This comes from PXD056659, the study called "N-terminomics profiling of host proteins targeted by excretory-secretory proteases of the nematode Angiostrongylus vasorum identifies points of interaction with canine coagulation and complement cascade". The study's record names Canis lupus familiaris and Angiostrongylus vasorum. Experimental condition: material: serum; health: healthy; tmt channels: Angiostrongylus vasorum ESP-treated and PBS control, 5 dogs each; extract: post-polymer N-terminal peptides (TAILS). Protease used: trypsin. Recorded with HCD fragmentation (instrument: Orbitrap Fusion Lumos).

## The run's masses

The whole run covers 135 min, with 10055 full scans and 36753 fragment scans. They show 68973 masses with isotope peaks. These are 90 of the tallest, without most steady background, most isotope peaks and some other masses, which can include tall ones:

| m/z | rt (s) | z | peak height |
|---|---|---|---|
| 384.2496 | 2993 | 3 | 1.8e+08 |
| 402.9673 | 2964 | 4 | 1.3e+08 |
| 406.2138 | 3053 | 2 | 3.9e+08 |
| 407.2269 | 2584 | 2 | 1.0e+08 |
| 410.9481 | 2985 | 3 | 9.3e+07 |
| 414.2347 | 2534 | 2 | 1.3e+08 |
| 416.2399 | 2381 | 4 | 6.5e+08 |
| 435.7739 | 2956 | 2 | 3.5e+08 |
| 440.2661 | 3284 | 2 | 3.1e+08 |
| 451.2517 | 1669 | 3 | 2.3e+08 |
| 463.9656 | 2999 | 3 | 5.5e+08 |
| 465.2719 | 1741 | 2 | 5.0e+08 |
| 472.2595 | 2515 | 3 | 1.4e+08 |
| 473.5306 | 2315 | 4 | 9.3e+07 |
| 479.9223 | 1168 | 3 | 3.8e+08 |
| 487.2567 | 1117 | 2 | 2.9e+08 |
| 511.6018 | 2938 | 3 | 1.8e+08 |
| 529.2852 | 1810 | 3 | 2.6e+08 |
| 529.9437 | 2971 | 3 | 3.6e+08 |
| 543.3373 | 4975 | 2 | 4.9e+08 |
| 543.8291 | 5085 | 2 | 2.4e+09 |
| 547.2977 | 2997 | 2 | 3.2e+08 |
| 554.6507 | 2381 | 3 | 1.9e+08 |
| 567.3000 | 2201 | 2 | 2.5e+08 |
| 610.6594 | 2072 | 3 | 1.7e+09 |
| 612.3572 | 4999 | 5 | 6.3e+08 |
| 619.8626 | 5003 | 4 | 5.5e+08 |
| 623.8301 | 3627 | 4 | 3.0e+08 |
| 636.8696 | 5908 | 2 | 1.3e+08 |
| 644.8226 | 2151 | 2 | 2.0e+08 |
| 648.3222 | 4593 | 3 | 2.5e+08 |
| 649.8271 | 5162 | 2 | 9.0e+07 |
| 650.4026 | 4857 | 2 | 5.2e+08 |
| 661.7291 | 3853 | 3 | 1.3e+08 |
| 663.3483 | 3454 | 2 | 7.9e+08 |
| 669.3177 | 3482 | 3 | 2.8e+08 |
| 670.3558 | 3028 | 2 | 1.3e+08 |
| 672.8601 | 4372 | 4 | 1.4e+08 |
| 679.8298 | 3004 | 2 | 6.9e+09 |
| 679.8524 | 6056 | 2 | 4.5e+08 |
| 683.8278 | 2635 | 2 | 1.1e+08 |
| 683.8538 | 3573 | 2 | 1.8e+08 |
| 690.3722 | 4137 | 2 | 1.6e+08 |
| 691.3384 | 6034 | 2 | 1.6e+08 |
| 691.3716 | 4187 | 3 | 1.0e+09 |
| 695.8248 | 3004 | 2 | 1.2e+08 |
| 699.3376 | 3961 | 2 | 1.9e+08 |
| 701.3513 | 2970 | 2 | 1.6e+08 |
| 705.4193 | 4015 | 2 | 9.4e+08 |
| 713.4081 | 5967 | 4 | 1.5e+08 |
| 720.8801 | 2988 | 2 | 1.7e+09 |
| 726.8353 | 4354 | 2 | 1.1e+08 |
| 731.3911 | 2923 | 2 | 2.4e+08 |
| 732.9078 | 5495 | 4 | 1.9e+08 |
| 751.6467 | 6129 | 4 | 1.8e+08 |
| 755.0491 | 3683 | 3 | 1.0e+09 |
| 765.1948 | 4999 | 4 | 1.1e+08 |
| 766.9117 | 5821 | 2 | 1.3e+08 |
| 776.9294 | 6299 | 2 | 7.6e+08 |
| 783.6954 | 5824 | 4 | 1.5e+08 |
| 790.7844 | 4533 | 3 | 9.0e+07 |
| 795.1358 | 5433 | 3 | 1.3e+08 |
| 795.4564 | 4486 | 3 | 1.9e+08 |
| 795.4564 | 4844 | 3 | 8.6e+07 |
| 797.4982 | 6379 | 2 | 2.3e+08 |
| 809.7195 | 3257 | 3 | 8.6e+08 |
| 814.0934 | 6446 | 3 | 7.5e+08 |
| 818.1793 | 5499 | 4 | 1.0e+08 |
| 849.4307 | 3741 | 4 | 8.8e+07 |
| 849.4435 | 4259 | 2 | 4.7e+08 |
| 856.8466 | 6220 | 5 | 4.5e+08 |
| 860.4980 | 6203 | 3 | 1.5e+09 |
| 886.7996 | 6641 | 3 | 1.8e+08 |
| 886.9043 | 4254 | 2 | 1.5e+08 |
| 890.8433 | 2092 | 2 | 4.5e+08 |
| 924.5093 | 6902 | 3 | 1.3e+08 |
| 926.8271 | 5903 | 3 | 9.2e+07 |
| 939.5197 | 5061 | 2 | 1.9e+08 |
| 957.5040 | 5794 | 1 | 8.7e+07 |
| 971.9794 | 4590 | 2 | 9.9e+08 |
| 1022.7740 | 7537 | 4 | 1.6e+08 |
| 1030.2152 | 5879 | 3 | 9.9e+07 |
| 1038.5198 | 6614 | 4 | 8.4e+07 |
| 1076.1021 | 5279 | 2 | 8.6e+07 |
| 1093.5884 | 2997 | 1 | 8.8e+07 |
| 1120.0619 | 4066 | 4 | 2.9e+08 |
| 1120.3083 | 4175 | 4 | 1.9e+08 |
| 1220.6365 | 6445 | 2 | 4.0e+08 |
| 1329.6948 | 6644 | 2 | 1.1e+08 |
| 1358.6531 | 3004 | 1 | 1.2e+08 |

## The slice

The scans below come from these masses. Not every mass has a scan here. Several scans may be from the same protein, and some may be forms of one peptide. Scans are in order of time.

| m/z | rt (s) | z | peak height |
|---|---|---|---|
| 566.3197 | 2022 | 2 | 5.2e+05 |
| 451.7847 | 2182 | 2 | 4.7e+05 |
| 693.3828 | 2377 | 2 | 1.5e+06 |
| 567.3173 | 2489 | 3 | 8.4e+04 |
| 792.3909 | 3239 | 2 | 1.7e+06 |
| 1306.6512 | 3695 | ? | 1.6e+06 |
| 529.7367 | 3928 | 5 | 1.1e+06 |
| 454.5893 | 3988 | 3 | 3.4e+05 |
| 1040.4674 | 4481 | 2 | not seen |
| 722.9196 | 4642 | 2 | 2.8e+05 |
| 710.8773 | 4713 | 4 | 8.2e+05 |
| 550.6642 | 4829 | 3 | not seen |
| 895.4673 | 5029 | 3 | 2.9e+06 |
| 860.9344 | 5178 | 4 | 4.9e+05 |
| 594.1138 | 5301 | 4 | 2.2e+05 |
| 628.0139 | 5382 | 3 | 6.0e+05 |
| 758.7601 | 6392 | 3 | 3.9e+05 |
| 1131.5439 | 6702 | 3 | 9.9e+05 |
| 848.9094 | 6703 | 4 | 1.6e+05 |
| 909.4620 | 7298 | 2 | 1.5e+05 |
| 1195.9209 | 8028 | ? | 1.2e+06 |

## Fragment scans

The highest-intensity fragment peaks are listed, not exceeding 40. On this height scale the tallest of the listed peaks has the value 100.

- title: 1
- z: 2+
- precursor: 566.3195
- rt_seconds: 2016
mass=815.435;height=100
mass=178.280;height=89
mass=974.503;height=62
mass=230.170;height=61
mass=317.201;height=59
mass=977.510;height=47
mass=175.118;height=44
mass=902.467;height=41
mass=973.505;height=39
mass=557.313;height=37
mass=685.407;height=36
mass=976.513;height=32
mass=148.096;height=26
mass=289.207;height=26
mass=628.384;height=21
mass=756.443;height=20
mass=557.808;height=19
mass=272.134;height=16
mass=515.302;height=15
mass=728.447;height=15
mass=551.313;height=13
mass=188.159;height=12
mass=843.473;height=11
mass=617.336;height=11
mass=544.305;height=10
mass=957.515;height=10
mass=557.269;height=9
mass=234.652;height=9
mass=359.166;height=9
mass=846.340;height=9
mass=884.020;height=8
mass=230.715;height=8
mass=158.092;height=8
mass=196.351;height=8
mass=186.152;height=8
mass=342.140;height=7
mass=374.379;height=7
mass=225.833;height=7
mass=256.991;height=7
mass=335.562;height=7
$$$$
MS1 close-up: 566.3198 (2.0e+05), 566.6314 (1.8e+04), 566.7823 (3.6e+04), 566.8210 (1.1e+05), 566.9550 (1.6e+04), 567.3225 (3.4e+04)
Matches:
  (+229.16)-SPTLGASNR (0.99)
Fragment ions: y1 (175.12), y6 (617.34), y8 (815.44), b1 (317.20), b3 (515.30), b4 (628.38), b5 (685.41), b6 (756.44), b7 (843.47), b8 (957.52), y1-NH3 (158.09), y2-NH3 (272.13), y3-NH3 (359.17), a1 (289.21), a6 (728.45), precursor-H2O++ (557.31), precursor-NH3++ (557.81), intact tag (230.17)

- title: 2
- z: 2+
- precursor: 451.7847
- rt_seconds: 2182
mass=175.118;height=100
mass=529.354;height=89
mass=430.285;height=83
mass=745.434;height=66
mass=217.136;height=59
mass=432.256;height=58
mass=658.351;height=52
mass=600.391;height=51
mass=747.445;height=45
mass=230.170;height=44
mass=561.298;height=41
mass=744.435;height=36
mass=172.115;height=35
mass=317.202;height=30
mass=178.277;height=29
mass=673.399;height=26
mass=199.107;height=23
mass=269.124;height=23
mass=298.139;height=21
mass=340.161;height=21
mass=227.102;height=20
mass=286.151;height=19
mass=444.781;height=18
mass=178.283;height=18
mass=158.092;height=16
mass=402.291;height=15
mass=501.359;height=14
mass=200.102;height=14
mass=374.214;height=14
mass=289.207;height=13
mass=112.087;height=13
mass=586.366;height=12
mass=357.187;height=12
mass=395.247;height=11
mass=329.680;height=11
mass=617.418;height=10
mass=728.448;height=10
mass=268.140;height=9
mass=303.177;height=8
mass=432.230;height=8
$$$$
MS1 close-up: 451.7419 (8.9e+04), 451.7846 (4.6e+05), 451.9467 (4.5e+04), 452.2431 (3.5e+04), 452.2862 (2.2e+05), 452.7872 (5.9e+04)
Matches:
  (+229.16)-SLLGAGR (0.80)
  something else (0.20)
Fragment ions: y1 (175.12), y3 (303.18), y6 (586.37), b1 (317.20), b2 (430.29), b4 (600.39), b6 (728.45), y1-NH3 (158.09), y3-NH3 (286.15), a1 (289.21), a2 (402.29), Imm-R-NH3 (112.09), intact tag (230.17)

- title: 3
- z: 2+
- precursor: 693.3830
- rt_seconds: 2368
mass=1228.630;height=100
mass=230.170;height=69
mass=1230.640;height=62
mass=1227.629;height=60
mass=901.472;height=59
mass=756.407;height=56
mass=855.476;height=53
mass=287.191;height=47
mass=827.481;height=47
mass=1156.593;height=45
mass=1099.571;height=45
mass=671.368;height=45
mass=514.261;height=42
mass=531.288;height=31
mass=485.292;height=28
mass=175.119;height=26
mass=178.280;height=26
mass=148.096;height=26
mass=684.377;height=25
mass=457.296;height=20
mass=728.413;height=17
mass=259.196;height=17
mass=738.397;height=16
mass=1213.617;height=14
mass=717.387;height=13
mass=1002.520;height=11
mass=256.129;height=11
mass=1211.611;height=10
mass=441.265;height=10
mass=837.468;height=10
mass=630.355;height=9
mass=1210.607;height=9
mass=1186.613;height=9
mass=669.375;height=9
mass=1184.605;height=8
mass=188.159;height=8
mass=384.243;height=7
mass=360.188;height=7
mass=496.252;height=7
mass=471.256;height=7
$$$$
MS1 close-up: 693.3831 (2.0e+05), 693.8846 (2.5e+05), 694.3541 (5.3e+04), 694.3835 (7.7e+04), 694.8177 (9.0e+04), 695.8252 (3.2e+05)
Matches:
  (+229.16)-GPTPSSVPGTTR (0.99)
Fragment ions: y1 (175.12), y5 (531.29), y6 (630.36), y7 (717.39), y9 (901.47), y10 (1002.52), y11 (1099.57), b1 (287.19), b2 (384.24), b3 (485.29), b5 (669.38), b6 (756.41), b7 (855.48), y3-NH3 (360.19), y5-NH3 (514.26), b6-H2O (738.40), b7-H2O (837.47), a1 (259.20), a3 (457.30), a6 (728.41), a7 (827.48), precursor-H2O++ (684.38), internal PGT (256.13), intact tag (230.17)

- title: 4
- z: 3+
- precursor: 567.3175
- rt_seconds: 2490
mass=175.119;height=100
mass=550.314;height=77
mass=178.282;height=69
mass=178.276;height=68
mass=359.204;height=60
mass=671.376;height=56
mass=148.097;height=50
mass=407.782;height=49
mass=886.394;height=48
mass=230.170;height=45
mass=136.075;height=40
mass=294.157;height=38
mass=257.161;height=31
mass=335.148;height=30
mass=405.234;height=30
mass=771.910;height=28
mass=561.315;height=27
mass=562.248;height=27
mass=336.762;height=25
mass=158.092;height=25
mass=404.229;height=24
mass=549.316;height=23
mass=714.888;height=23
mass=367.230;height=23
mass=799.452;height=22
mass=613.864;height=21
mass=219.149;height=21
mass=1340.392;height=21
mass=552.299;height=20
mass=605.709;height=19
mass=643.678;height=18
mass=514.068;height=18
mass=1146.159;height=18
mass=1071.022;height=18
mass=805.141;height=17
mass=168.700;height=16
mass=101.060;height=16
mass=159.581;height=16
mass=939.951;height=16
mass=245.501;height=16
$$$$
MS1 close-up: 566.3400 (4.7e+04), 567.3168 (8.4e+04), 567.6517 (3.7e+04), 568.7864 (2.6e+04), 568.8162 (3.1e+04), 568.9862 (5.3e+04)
Matches:
  (+229.16)-K(+229.16)INPEGEDSPR (0.98)
Fragment ions: y1 (175.12), y3 (359.20), y8 (886.39), b3++ (407.78), b7++ (613.86), b8++ (671.38), b9++ (714.89), y1-NH3 (158.09), precursor-H2O+++ (561.32), intact tag (230.17)

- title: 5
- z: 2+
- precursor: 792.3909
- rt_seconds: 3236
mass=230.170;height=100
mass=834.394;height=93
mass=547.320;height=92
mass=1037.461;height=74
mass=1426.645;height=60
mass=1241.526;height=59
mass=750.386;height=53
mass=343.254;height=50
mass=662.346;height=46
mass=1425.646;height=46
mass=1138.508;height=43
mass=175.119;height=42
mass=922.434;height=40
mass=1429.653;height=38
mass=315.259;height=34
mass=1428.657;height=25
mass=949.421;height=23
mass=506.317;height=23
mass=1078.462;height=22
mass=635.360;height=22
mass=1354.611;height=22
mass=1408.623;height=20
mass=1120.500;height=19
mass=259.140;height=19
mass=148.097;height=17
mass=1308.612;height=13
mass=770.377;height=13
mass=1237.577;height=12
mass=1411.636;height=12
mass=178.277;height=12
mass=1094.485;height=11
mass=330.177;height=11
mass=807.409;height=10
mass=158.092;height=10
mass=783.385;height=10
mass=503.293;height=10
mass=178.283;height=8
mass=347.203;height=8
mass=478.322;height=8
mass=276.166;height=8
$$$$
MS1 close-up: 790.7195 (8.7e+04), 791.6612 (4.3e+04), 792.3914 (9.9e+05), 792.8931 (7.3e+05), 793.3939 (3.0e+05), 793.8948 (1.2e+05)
Matches:
  (+229.16)-LYEDGDDTVATR (0.99)
Fragment ions: y1 (175.12), y2 (276.17), y3 (347.20), y5 (547.32), y6 (662.35), y8 (834.39), y9 (949.42), y10 (1078.46), y11 (1241.53), b1 (343.25), b2 (506.32), b3 (635.36), b4 (750.39), b5 (807.41), b6 (922.43), b7 (1037.46), b8 (1138.51), b9 (1237.58), b10 (1308.61), y1-NH3 (158.09), y2-NH3 (259.14), y3-NH3 (330.18), b8-H2O (1120.50), a1 (315.26), a2 (478.32), precursor-H2O++ (783.39), intact tag (230.17)

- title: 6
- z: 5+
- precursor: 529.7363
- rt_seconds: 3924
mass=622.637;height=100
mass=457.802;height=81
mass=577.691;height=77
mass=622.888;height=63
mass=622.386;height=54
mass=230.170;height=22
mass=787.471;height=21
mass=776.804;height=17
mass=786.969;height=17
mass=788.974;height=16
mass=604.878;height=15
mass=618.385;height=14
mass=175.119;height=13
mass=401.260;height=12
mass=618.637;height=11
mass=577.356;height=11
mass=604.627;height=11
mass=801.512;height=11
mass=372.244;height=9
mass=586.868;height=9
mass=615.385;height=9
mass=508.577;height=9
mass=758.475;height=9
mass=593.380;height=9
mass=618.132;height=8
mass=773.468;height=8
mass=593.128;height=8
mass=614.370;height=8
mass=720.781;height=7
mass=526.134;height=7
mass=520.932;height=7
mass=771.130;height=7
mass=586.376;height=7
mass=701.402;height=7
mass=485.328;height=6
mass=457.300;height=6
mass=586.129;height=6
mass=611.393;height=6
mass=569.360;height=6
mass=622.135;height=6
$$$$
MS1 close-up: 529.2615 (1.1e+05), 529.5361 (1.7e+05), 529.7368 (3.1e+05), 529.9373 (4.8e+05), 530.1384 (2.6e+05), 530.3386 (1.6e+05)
Matches:
  (+229.16)-AAIESIK(+229.16)K(+229.16)SDIPAK(+229.16)TR (0.99)
Fragment ions: y1 (175.12), y5 (801.51), y5++ (401.26), y6++ (457.80), y13+++ (720.78), y14+++ (758.48), b2 (372.24), b3 (485.33), b4 (614.37), b5 (701.40), b7++ (586.38), b10+++ (577.69), b11+++ (615.39), precursor-H2O^5 (526.13), intact tag (230.17)

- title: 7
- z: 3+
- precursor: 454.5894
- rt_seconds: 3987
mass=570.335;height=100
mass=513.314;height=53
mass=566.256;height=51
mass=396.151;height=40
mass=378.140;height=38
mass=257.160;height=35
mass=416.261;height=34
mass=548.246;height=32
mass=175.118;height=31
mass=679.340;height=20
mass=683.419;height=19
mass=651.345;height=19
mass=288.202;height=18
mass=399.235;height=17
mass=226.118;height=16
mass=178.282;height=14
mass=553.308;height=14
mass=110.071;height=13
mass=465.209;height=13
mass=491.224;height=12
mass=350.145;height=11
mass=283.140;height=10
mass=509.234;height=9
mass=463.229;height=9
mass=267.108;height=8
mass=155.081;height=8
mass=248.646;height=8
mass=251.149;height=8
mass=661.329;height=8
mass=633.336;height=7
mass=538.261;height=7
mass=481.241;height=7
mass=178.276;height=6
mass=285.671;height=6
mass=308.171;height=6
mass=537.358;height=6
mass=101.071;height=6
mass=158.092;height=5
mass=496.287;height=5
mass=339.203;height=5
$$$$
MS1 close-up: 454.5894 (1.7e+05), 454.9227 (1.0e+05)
Matches:
  EEHLGILGPQLR (0.99)
Fragment ions: y1 (175.12), y2 (288.20), y3 (416.26), y4 (513.31), y4++ (257.16), y5 (570.34), y5++ (285.67), y6 (683.42), b3 (396.15), b4 (509.23), b5 (566.26), b6 (679.34), y1-NH3 (158.09), y3-NH3 (399.24), y4-NH3 (496.29), y4-NH3++ (248.65), y5-NH3 (553.31), b3-H2O (378.14), b4-H2O (491.22), b5-H2O (548.25), b6-H2O (661.33), a4 (481.24), a5 (538.26), a6 (651.35), internal GP (155.08), internal PQ (226.12), internal HL (251.15), internal EH (267.11), internal GPQ (283.14), internal HLG (308.17), internal PQL (339.20), Imm-Q (101.07), Imm-H (110.07)

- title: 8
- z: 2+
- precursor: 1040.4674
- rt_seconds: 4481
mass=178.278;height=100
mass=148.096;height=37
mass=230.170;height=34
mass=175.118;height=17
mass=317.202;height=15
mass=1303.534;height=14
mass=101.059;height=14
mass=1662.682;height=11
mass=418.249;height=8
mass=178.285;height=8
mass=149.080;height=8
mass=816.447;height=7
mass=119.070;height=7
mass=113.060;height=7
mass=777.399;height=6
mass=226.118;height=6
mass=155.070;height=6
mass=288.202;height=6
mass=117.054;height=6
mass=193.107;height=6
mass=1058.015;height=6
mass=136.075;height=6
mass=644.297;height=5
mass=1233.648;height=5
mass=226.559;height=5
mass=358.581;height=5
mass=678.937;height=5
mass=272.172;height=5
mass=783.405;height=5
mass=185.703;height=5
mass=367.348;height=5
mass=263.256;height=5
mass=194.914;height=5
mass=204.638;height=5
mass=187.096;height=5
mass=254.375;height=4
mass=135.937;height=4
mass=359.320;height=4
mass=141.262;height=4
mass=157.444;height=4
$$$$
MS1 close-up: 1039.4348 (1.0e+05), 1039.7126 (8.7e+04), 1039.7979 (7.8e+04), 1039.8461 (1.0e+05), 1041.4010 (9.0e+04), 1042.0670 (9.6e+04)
Matches:
  (+229.16)-STPFDNEYYNGLC(+57.02)DR (0.75)
  something else (0.25)
Fragment ions: y1 (175.12), y10 (1303.53), y13 (1662.68), b1 (317.20), b2 (418.25), b5 (777.40), Imm-Y (136.08), intact tag (230.17)

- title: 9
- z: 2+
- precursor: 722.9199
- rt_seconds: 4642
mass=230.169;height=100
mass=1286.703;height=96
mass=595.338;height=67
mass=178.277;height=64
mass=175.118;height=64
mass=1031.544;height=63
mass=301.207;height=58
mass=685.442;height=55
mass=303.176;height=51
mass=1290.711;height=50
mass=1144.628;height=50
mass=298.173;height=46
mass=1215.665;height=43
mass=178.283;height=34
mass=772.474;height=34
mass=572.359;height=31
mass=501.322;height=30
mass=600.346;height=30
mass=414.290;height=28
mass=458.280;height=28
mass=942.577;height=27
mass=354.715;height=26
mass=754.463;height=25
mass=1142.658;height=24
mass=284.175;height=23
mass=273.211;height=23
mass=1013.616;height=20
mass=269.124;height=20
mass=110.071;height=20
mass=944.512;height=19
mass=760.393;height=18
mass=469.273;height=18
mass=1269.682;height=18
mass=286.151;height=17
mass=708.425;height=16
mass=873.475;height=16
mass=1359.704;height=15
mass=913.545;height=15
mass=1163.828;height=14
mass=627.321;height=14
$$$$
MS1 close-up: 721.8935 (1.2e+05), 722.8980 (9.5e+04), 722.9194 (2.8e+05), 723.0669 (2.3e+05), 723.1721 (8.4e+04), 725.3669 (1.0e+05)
Matches:
  (+229.16)-ALSALSLGAEQR (0.99)
Fragment ions: y1 (175.12), y2 (303.18), y7 (760.39), y8 (873.48), y9 (944.51), y10 (1031.54), y11 (1144.63), b1 (301.21), b2 (414.29), b3 (501.32), b4 (572.36), b5 (685.44), b6 (772.47), b8 (942.58), b9 (1013.62), b10 (1142.66), y2-NH3 (286.15), b6-H2O (754.46), a1 (273.21), intact tag (230.17)

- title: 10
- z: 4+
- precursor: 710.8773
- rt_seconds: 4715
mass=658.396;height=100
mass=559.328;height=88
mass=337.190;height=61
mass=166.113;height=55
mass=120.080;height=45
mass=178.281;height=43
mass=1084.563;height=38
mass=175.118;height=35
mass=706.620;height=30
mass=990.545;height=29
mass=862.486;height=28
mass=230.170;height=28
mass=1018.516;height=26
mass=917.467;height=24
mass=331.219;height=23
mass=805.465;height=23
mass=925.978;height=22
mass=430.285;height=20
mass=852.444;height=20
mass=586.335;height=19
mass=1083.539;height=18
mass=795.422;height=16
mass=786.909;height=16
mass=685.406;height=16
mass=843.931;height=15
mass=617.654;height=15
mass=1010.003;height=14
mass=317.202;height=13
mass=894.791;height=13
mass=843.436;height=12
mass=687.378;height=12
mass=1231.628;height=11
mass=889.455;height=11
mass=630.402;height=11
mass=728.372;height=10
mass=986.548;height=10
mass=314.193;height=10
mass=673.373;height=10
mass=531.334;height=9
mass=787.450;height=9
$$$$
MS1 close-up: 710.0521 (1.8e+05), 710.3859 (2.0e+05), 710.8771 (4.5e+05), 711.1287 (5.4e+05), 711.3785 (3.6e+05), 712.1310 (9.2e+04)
Matches:
  (+229.16)-SIEVFGQFNGQK(+229.16)C(+57.02)VDAVGDRR (0.99)
Fragment ions: y1 (175.12), y2 (331.22), y2++ (166.11), y6 (673.37), y6++ (337.19), y12++ (795.42), y13++ (852.44), y14++ (925.98), y14+++ (617.65), y16++ (1018.52), y17+++ (728.37), b1 (317.20), b2 (430.29), b3 (559.33), b4 (658.40), b5 (805.47), b6 (862.49), b7 (990.55), b15++ (1084.56), b20+++ (889.46), y2-NH3 (314.19), y12-NH3++ (786.91), y13-H2O++ (843.44), y13-NH3++ (843.93), y14-NH3++ (917.47), y16-NH3++ (1010.00), y17-NH3++ (1083.54), b5-H2O (787.45), a3 (531.33), a4 (630.40), precursor-NH3++++ (706.62), Imm-F (120.08), intact tag (230.17)

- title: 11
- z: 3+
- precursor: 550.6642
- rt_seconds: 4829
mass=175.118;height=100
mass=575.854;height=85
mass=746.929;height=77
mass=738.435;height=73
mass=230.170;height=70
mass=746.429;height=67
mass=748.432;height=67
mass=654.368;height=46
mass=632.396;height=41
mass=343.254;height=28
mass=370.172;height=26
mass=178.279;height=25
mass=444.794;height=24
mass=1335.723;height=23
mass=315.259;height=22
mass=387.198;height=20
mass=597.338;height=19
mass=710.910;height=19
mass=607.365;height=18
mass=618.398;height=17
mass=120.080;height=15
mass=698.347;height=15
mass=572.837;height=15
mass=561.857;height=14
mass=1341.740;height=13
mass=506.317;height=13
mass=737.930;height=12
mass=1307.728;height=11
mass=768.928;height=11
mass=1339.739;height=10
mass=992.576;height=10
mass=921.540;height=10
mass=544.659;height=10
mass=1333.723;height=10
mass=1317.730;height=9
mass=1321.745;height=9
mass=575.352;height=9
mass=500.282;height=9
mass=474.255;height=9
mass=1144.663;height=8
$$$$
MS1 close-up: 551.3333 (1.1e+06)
Matches:
  (+229.16)-IYTWK(+229.16)IPDR (0.99)
Fragment ions: y1 (175.12), y3 (387.20), y4 (500.28), y7 (1144.66), y7++ (572.84), y8 (1307.73), y8++ (654.37), b1 (343.25), b2 (506.32), b3 (607.37), b5++ (575.85), b6++ (632.40), b8++ (738.44), y3-NH3 (370.17), a1 (315.26), precursor-H2O+++ (544.66), intact tag (230.17)

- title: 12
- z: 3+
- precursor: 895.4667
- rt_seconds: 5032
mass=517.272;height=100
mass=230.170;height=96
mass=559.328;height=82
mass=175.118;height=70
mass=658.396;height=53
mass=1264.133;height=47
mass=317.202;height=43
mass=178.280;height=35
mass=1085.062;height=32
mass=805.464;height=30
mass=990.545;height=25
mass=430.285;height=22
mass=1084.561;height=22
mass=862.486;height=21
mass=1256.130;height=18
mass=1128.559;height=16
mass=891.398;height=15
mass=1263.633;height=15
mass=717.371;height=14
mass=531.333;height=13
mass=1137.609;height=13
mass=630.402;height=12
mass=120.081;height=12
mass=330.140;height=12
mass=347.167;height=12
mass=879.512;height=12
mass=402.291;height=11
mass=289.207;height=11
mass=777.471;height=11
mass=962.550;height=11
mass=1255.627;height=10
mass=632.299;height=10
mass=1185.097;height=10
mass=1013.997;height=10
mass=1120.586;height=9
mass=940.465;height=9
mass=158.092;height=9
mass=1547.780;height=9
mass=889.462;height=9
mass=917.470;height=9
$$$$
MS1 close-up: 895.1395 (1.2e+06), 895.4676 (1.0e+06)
Relative to scan 10, this peptide measures about 156.10 Da lighter. The peaks in common include that scan's b2, b3, b4, b5, b6, b7, b15++ and y1. Moved by the same mass, divided by the ion's charge: that scan's y6 to 517.27 (y5 here), y12++ to 717.37 (y11++ here), y16++ to 940.47 (y15++ here).
Matches:
  (+229.16)-SIEVFGQFNGQK(+229.16)C(+57.02)VDAVGDR (0.99)
Fragment ions: y1 (175.12), y3 (347.17), y5 (517.27), y6 (632.30), y8 (891.40), y11++ (717.37), y12 (1547.78), y15++ (940.47), y16++ (1014.00), b1 (317.20), b2 (430.29), b3 (559.33), b4 (658.40), b5 (805.46), b6 (862.49), b7 (990.55), b8 (1137.61), b15++ (1084.56), b19++ (1255.63), y1-NH3 (158.09), y3-NH3 (330.14), b8-NH3 (1120.59), a1 (289.21), a2 (402.29), a3 (531.33), a4 (630.40), a5 (777.47), a7 (962.55), precursor-H2O+++ (889.46), Imm-F (120.08), intact tag (230.17), b15++ iso1 (1085.06), b19++ iso1 (1256.13)

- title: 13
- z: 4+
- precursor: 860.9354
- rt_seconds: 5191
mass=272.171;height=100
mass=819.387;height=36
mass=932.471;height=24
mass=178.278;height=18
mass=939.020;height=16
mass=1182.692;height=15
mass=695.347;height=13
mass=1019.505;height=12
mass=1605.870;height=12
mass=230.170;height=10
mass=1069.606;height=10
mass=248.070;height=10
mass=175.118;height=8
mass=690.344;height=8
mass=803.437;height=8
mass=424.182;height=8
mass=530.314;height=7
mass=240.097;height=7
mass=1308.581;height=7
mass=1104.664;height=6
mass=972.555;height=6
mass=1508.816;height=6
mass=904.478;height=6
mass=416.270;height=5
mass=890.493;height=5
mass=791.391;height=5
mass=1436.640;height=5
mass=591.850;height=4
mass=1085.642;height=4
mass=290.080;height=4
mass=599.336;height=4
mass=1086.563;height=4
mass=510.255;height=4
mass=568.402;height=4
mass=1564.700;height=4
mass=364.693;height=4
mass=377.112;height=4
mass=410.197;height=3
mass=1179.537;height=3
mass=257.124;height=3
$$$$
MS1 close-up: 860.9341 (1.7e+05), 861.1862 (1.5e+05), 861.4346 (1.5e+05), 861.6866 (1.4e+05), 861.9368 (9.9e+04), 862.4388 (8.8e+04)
Matches:
  (+229.16)-SVNC(+57.02)EISC(+57.02)EQQPPC(+57.02)FPLK(+229.16)IPPNDPR (0.99)
Fragment ions: y1 (175.12), y2 (272.17), y6 (695.35), y13++ (890.49), y14++ (939.02), b2 (416.27), b3 (530.31), b4 (690.34), b5 (819.39), b6 (932.47), b7 (1019.51), b8 (1179.54), b9 (1308.58), b10 (1436.64), b11 (1564.70), a5 (791.39), a6 (904.48), internal SC(+57.02) (248.07), internal QQ (257.12), internal C(+57.02)E (290.08), internal SC(+57.02)E (377.11), internal PPND (424.18), internal PLK(+229.16) (568.40), internal PC(+57.02)FPLK(+229.16) (972.56), intact tag (230.17)

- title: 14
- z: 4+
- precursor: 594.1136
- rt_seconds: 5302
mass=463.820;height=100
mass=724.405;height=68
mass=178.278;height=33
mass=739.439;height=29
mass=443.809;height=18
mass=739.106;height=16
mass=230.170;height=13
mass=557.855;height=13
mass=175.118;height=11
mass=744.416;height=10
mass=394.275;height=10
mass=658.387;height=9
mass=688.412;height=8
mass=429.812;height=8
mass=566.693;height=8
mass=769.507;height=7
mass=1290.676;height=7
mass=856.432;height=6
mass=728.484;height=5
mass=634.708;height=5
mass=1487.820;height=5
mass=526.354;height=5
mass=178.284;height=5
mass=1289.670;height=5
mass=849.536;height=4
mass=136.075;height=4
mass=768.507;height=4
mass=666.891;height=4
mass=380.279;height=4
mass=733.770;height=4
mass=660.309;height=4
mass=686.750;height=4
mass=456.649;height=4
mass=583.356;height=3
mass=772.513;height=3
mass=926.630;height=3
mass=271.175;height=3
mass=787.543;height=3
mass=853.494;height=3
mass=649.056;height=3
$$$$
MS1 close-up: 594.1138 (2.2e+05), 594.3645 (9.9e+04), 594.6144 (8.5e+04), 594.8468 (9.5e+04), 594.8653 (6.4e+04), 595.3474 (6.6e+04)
Matches:
  (+229.16)-TVK(+229.16)VPMMSDPK(+229.16)AILR (0.99)
Fragment ions: y1 (175.12), y6 (926.63), y6++ (463.82), y11 (1487.82), y11++ (744.42), b3 (787.54), b3++ (394.28), b4++ (443.81), b6++ (557.86), b8++ (666.89), b9++ (724.41), b11+++ (634.71), b12+++ (658.39), b14+++ (733.77), y2-NH3 (271.18), internal PK(+229.16)A (526.35), intact tag (230.17)

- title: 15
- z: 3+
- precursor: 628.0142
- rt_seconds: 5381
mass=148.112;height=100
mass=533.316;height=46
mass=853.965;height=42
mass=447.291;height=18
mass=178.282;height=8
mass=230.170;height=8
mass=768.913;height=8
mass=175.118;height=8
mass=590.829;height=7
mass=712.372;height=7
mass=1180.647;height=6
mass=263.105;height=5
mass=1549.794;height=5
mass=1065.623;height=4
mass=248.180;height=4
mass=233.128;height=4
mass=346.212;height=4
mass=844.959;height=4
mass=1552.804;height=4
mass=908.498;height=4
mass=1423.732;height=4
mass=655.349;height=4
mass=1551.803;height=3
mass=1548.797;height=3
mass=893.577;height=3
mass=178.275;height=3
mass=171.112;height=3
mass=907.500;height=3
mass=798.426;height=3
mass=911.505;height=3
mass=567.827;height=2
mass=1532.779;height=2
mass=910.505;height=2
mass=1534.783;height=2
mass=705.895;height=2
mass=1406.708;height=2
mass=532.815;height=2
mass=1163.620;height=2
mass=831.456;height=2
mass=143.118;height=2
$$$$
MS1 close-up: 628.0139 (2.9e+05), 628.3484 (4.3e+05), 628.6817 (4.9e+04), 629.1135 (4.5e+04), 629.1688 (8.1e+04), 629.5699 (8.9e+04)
Matches:
  LNRQNQIVVDEIRER (0.45)
  something else (0.55)
Fragment ions: y1 (175.12), b9 (1065.62), b9++ (533.32), b10 (1180.65), b10++ (590.83), b11++ (655.35), b10-NH3 (1163.62)

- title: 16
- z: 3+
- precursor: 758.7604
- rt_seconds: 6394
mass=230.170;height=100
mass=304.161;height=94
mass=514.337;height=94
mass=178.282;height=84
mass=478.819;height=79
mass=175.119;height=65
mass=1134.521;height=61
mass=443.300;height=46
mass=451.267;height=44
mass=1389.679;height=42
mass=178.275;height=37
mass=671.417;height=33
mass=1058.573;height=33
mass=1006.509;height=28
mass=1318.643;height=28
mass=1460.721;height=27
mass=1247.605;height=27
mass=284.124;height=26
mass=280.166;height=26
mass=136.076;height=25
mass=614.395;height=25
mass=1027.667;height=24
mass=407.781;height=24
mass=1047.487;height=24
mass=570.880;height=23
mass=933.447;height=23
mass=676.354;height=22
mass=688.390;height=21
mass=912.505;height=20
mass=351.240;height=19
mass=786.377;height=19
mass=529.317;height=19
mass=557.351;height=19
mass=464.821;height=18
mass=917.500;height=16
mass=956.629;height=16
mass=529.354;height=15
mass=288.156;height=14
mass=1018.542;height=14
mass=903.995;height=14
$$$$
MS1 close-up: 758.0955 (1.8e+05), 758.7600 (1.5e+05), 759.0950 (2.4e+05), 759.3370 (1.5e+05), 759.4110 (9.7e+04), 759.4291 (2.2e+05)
Matches:
  (+229.16)-NK(+229.16)LAAAISNFGYDLYR (0.99)
Fragment ions: y1 (175.12), y3 (451.27), y6 (786.38), y7 (933.45), y8 (1047.49), y9 (1134.52), y10 (1247.61), y11 (1318.64), y12 (1389.68), y13 (1460.72), b2++ (351.24), b3++ (407.78), b4++ (443.30), b5 (956.63), b5++ (478.82), b6 (1027.67), b6++ (514.34), b7++ (570.88), b8++ (614.40), b9++ (671.42), b13++ (912.51), b13-NH3++ (904.00), Imm-Y (136.08), intact tag (230.17)

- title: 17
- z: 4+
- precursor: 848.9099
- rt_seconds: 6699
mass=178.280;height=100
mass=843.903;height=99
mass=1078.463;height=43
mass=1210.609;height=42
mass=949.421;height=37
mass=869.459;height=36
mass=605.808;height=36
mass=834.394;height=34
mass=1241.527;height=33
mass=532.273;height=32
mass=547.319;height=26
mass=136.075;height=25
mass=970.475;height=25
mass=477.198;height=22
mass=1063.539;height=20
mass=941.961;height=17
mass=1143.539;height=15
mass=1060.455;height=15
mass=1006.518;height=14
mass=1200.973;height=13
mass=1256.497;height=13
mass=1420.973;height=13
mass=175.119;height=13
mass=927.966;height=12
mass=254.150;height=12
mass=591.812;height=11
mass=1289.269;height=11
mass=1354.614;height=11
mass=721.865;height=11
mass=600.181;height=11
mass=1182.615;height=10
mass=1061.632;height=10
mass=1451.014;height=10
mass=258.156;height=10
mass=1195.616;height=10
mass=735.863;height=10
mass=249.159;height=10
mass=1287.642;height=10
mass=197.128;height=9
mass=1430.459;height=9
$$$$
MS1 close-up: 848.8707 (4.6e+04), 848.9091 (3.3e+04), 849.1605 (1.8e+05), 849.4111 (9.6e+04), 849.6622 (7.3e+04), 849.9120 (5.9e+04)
Against scan 5, the neutral mass is about 1808.84 Da heavier. The peaks in common include that scan's y1, y5, y8, y9, y10 and y11.
Matches:
  (+229.16)-TYIFDHGFPYTDPVGVLYEDGDDTVATR (0.99)
Fragment ions: y1 (175.12), y5 (547.32), y8 (834.39), y9 (949.42), y10 (1078.46), y11 (1241.53), y12 (1354.61), b5 (869.46), b6 (1006.52), b7 (1063.54), b7++ (532.27), b8 (1210.61), b8++ (605.81), b10++ (735.86), b12++ (843.90), b14++ (941.96), b15++ (970.48), y2-H2O (258.16), y10-H2O (1060.46), a8 (1182.62), internal PV (197.13), internal PVG (254.15), internal PYTD (477.20), Imm-Y (136.08)

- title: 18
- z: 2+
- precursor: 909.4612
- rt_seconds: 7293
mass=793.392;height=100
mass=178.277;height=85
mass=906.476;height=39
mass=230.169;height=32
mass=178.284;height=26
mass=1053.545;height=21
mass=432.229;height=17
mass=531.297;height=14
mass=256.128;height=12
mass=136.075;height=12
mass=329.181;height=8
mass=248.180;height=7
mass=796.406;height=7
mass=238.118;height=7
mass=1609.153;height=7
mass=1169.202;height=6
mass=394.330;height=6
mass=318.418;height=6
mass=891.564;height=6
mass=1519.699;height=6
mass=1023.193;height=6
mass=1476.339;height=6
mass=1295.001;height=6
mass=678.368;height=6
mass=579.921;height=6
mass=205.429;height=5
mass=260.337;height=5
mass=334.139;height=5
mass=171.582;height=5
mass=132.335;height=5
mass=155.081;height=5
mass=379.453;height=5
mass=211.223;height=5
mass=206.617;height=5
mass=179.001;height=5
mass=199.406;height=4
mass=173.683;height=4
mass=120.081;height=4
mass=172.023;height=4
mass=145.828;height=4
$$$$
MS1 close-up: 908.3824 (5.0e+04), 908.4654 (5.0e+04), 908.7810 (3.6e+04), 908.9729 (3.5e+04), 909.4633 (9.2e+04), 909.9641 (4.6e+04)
Matches:
  (+229.16)-SDVFDIFPGTYQTV (0.85)
  something else (0.15)
Fragment ions: b2 (432.23), b3 (531.30), b4 (678.37), b5 (793.39), b6 (906.48), b7 (1053.55), y3-H2O (329.18), internal PG (155.08), internal PGT-H2O (238.12), internal PGT (256.13), Imm-F (120.08), Imm-Y (136.08), intact tag (230.17)

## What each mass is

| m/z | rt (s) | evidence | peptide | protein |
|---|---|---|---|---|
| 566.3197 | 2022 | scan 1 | (+229.16)-SPTLGASNR | MPO |
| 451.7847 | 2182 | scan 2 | (+229.16)-SLLGAGR (uncertain) | BRWD1, if the peptide is right |
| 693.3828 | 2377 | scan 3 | (+229.16)-GPTPSSVPGTTR | Complement component C9 (A0A8C0SMY1) |
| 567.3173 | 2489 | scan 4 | (+229.16)-K(+229.16)INPEGEDSPR | Complement component C9 (A0A8C0SMY1) |
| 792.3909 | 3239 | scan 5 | (+229.16)-LYEDGDDTVATR | SLC12A4 |
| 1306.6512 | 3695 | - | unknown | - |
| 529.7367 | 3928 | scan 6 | (+229.16)-AAIESIK(+229.16)K(+229.16)SDIPAK(+229.16)TR | APOC1 |
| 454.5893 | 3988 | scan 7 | EEHLGILGPQLR | Ceruloplasmin (A0A8C0S5L9) |
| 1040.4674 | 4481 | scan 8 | (+229.16)-STPFDNEYYNGLC(+57.02)DR (uncertain) | Complement component C9 (A0A8C0SMY1), if the peptide is right |
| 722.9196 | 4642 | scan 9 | (+229.16)-ALSALSLGAEQR | SERPINF1 |
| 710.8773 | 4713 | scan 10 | (+229.16)-SIEVFGQFNGQK(+229.16)C(+57.02)VDAVGDRR | Complement component C9 (A0A8C0SMY1) |
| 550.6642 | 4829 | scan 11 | (+229.16)-IYTWK(+229.16)IPDR | Ceruloplasmin (A0A8C0S5L9) |
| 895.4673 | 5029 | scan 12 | (+229.16)-SIEVFGQFNGQK(+229.16)C(+57.02)VDAVGDR | Complement component C9 (A0A8C0SMY1) |
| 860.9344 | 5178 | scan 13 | (+229.16)-SVNC(+57.02)EISC(+57.02)EQQPPC(+57.02)FPLK(+229.16)IPPNDPR | MPO |
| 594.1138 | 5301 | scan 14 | (+229.16)-TVK(+229.16)VPMMSDPK(+229.16)AILR | SERPINF1 |
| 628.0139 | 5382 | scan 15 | LNRQNQIVVDEIRER (only a guess) | MPO, if the peptide is right |
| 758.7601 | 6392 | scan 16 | (+229.16)-NK(+229.16)LAAAISNFGYDLYR | SERPINF1 |
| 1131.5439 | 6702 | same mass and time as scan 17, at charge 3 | (+229.16)-TYIFDHGFPYTDPVGVLYEDGDDTVATR | SLC12A4 |
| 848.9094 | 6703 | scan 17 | (+229.16)-TYIFDHGFPYTDPVGVLYEDGDDTVATR | SLC12A4 |
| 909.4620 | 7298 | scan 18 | (+229.16)-SDVFDIFPGTYQTV | Ceruloplasmin (A0A8C0S5L9) |
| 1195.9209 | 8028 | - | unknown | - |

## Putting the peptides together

- Scans 1 and 13: 2 peptides of Myeloperoxidase (MPO, A0A8C0N2J5, Canis lupus). These scans cover residues 193-201 and 286-310 of its 753 residues. Scan 15 may belong here too.
- Scans 3, 4, 10 and 12: 4 peptides of Complement component C9 (C9, A0A8C0SMY1, Canis lupus). These scans cover residues 22-33, 66-86 and 254-264 of its 568 residues. Scan 8 may belong here too.
- Scans 5 and 17: 2 peptides of Phosphatidylcholine-sterol acyltransferase (SLC12A4, A0A8C0SJ23, Canis lupus). These scans cover residues 1406-1433 of its 1498 residues.
- Scans 7, 11 and 18: 3 peptides of Ceruloplasmin (CP, A0A8C0S5L9, Canis lupus). These scans cover residues 802-813, 856-864 and 1013-1026 of its 1094 residues.
- Scans 9, 14 and 16: 3 peptides of Serpin family F member 1 (SERPINF1, A0A8C0PWC9, Canis lupus). These scans cover residues 52-67, 88-99 and 238-252 of its 418 residues.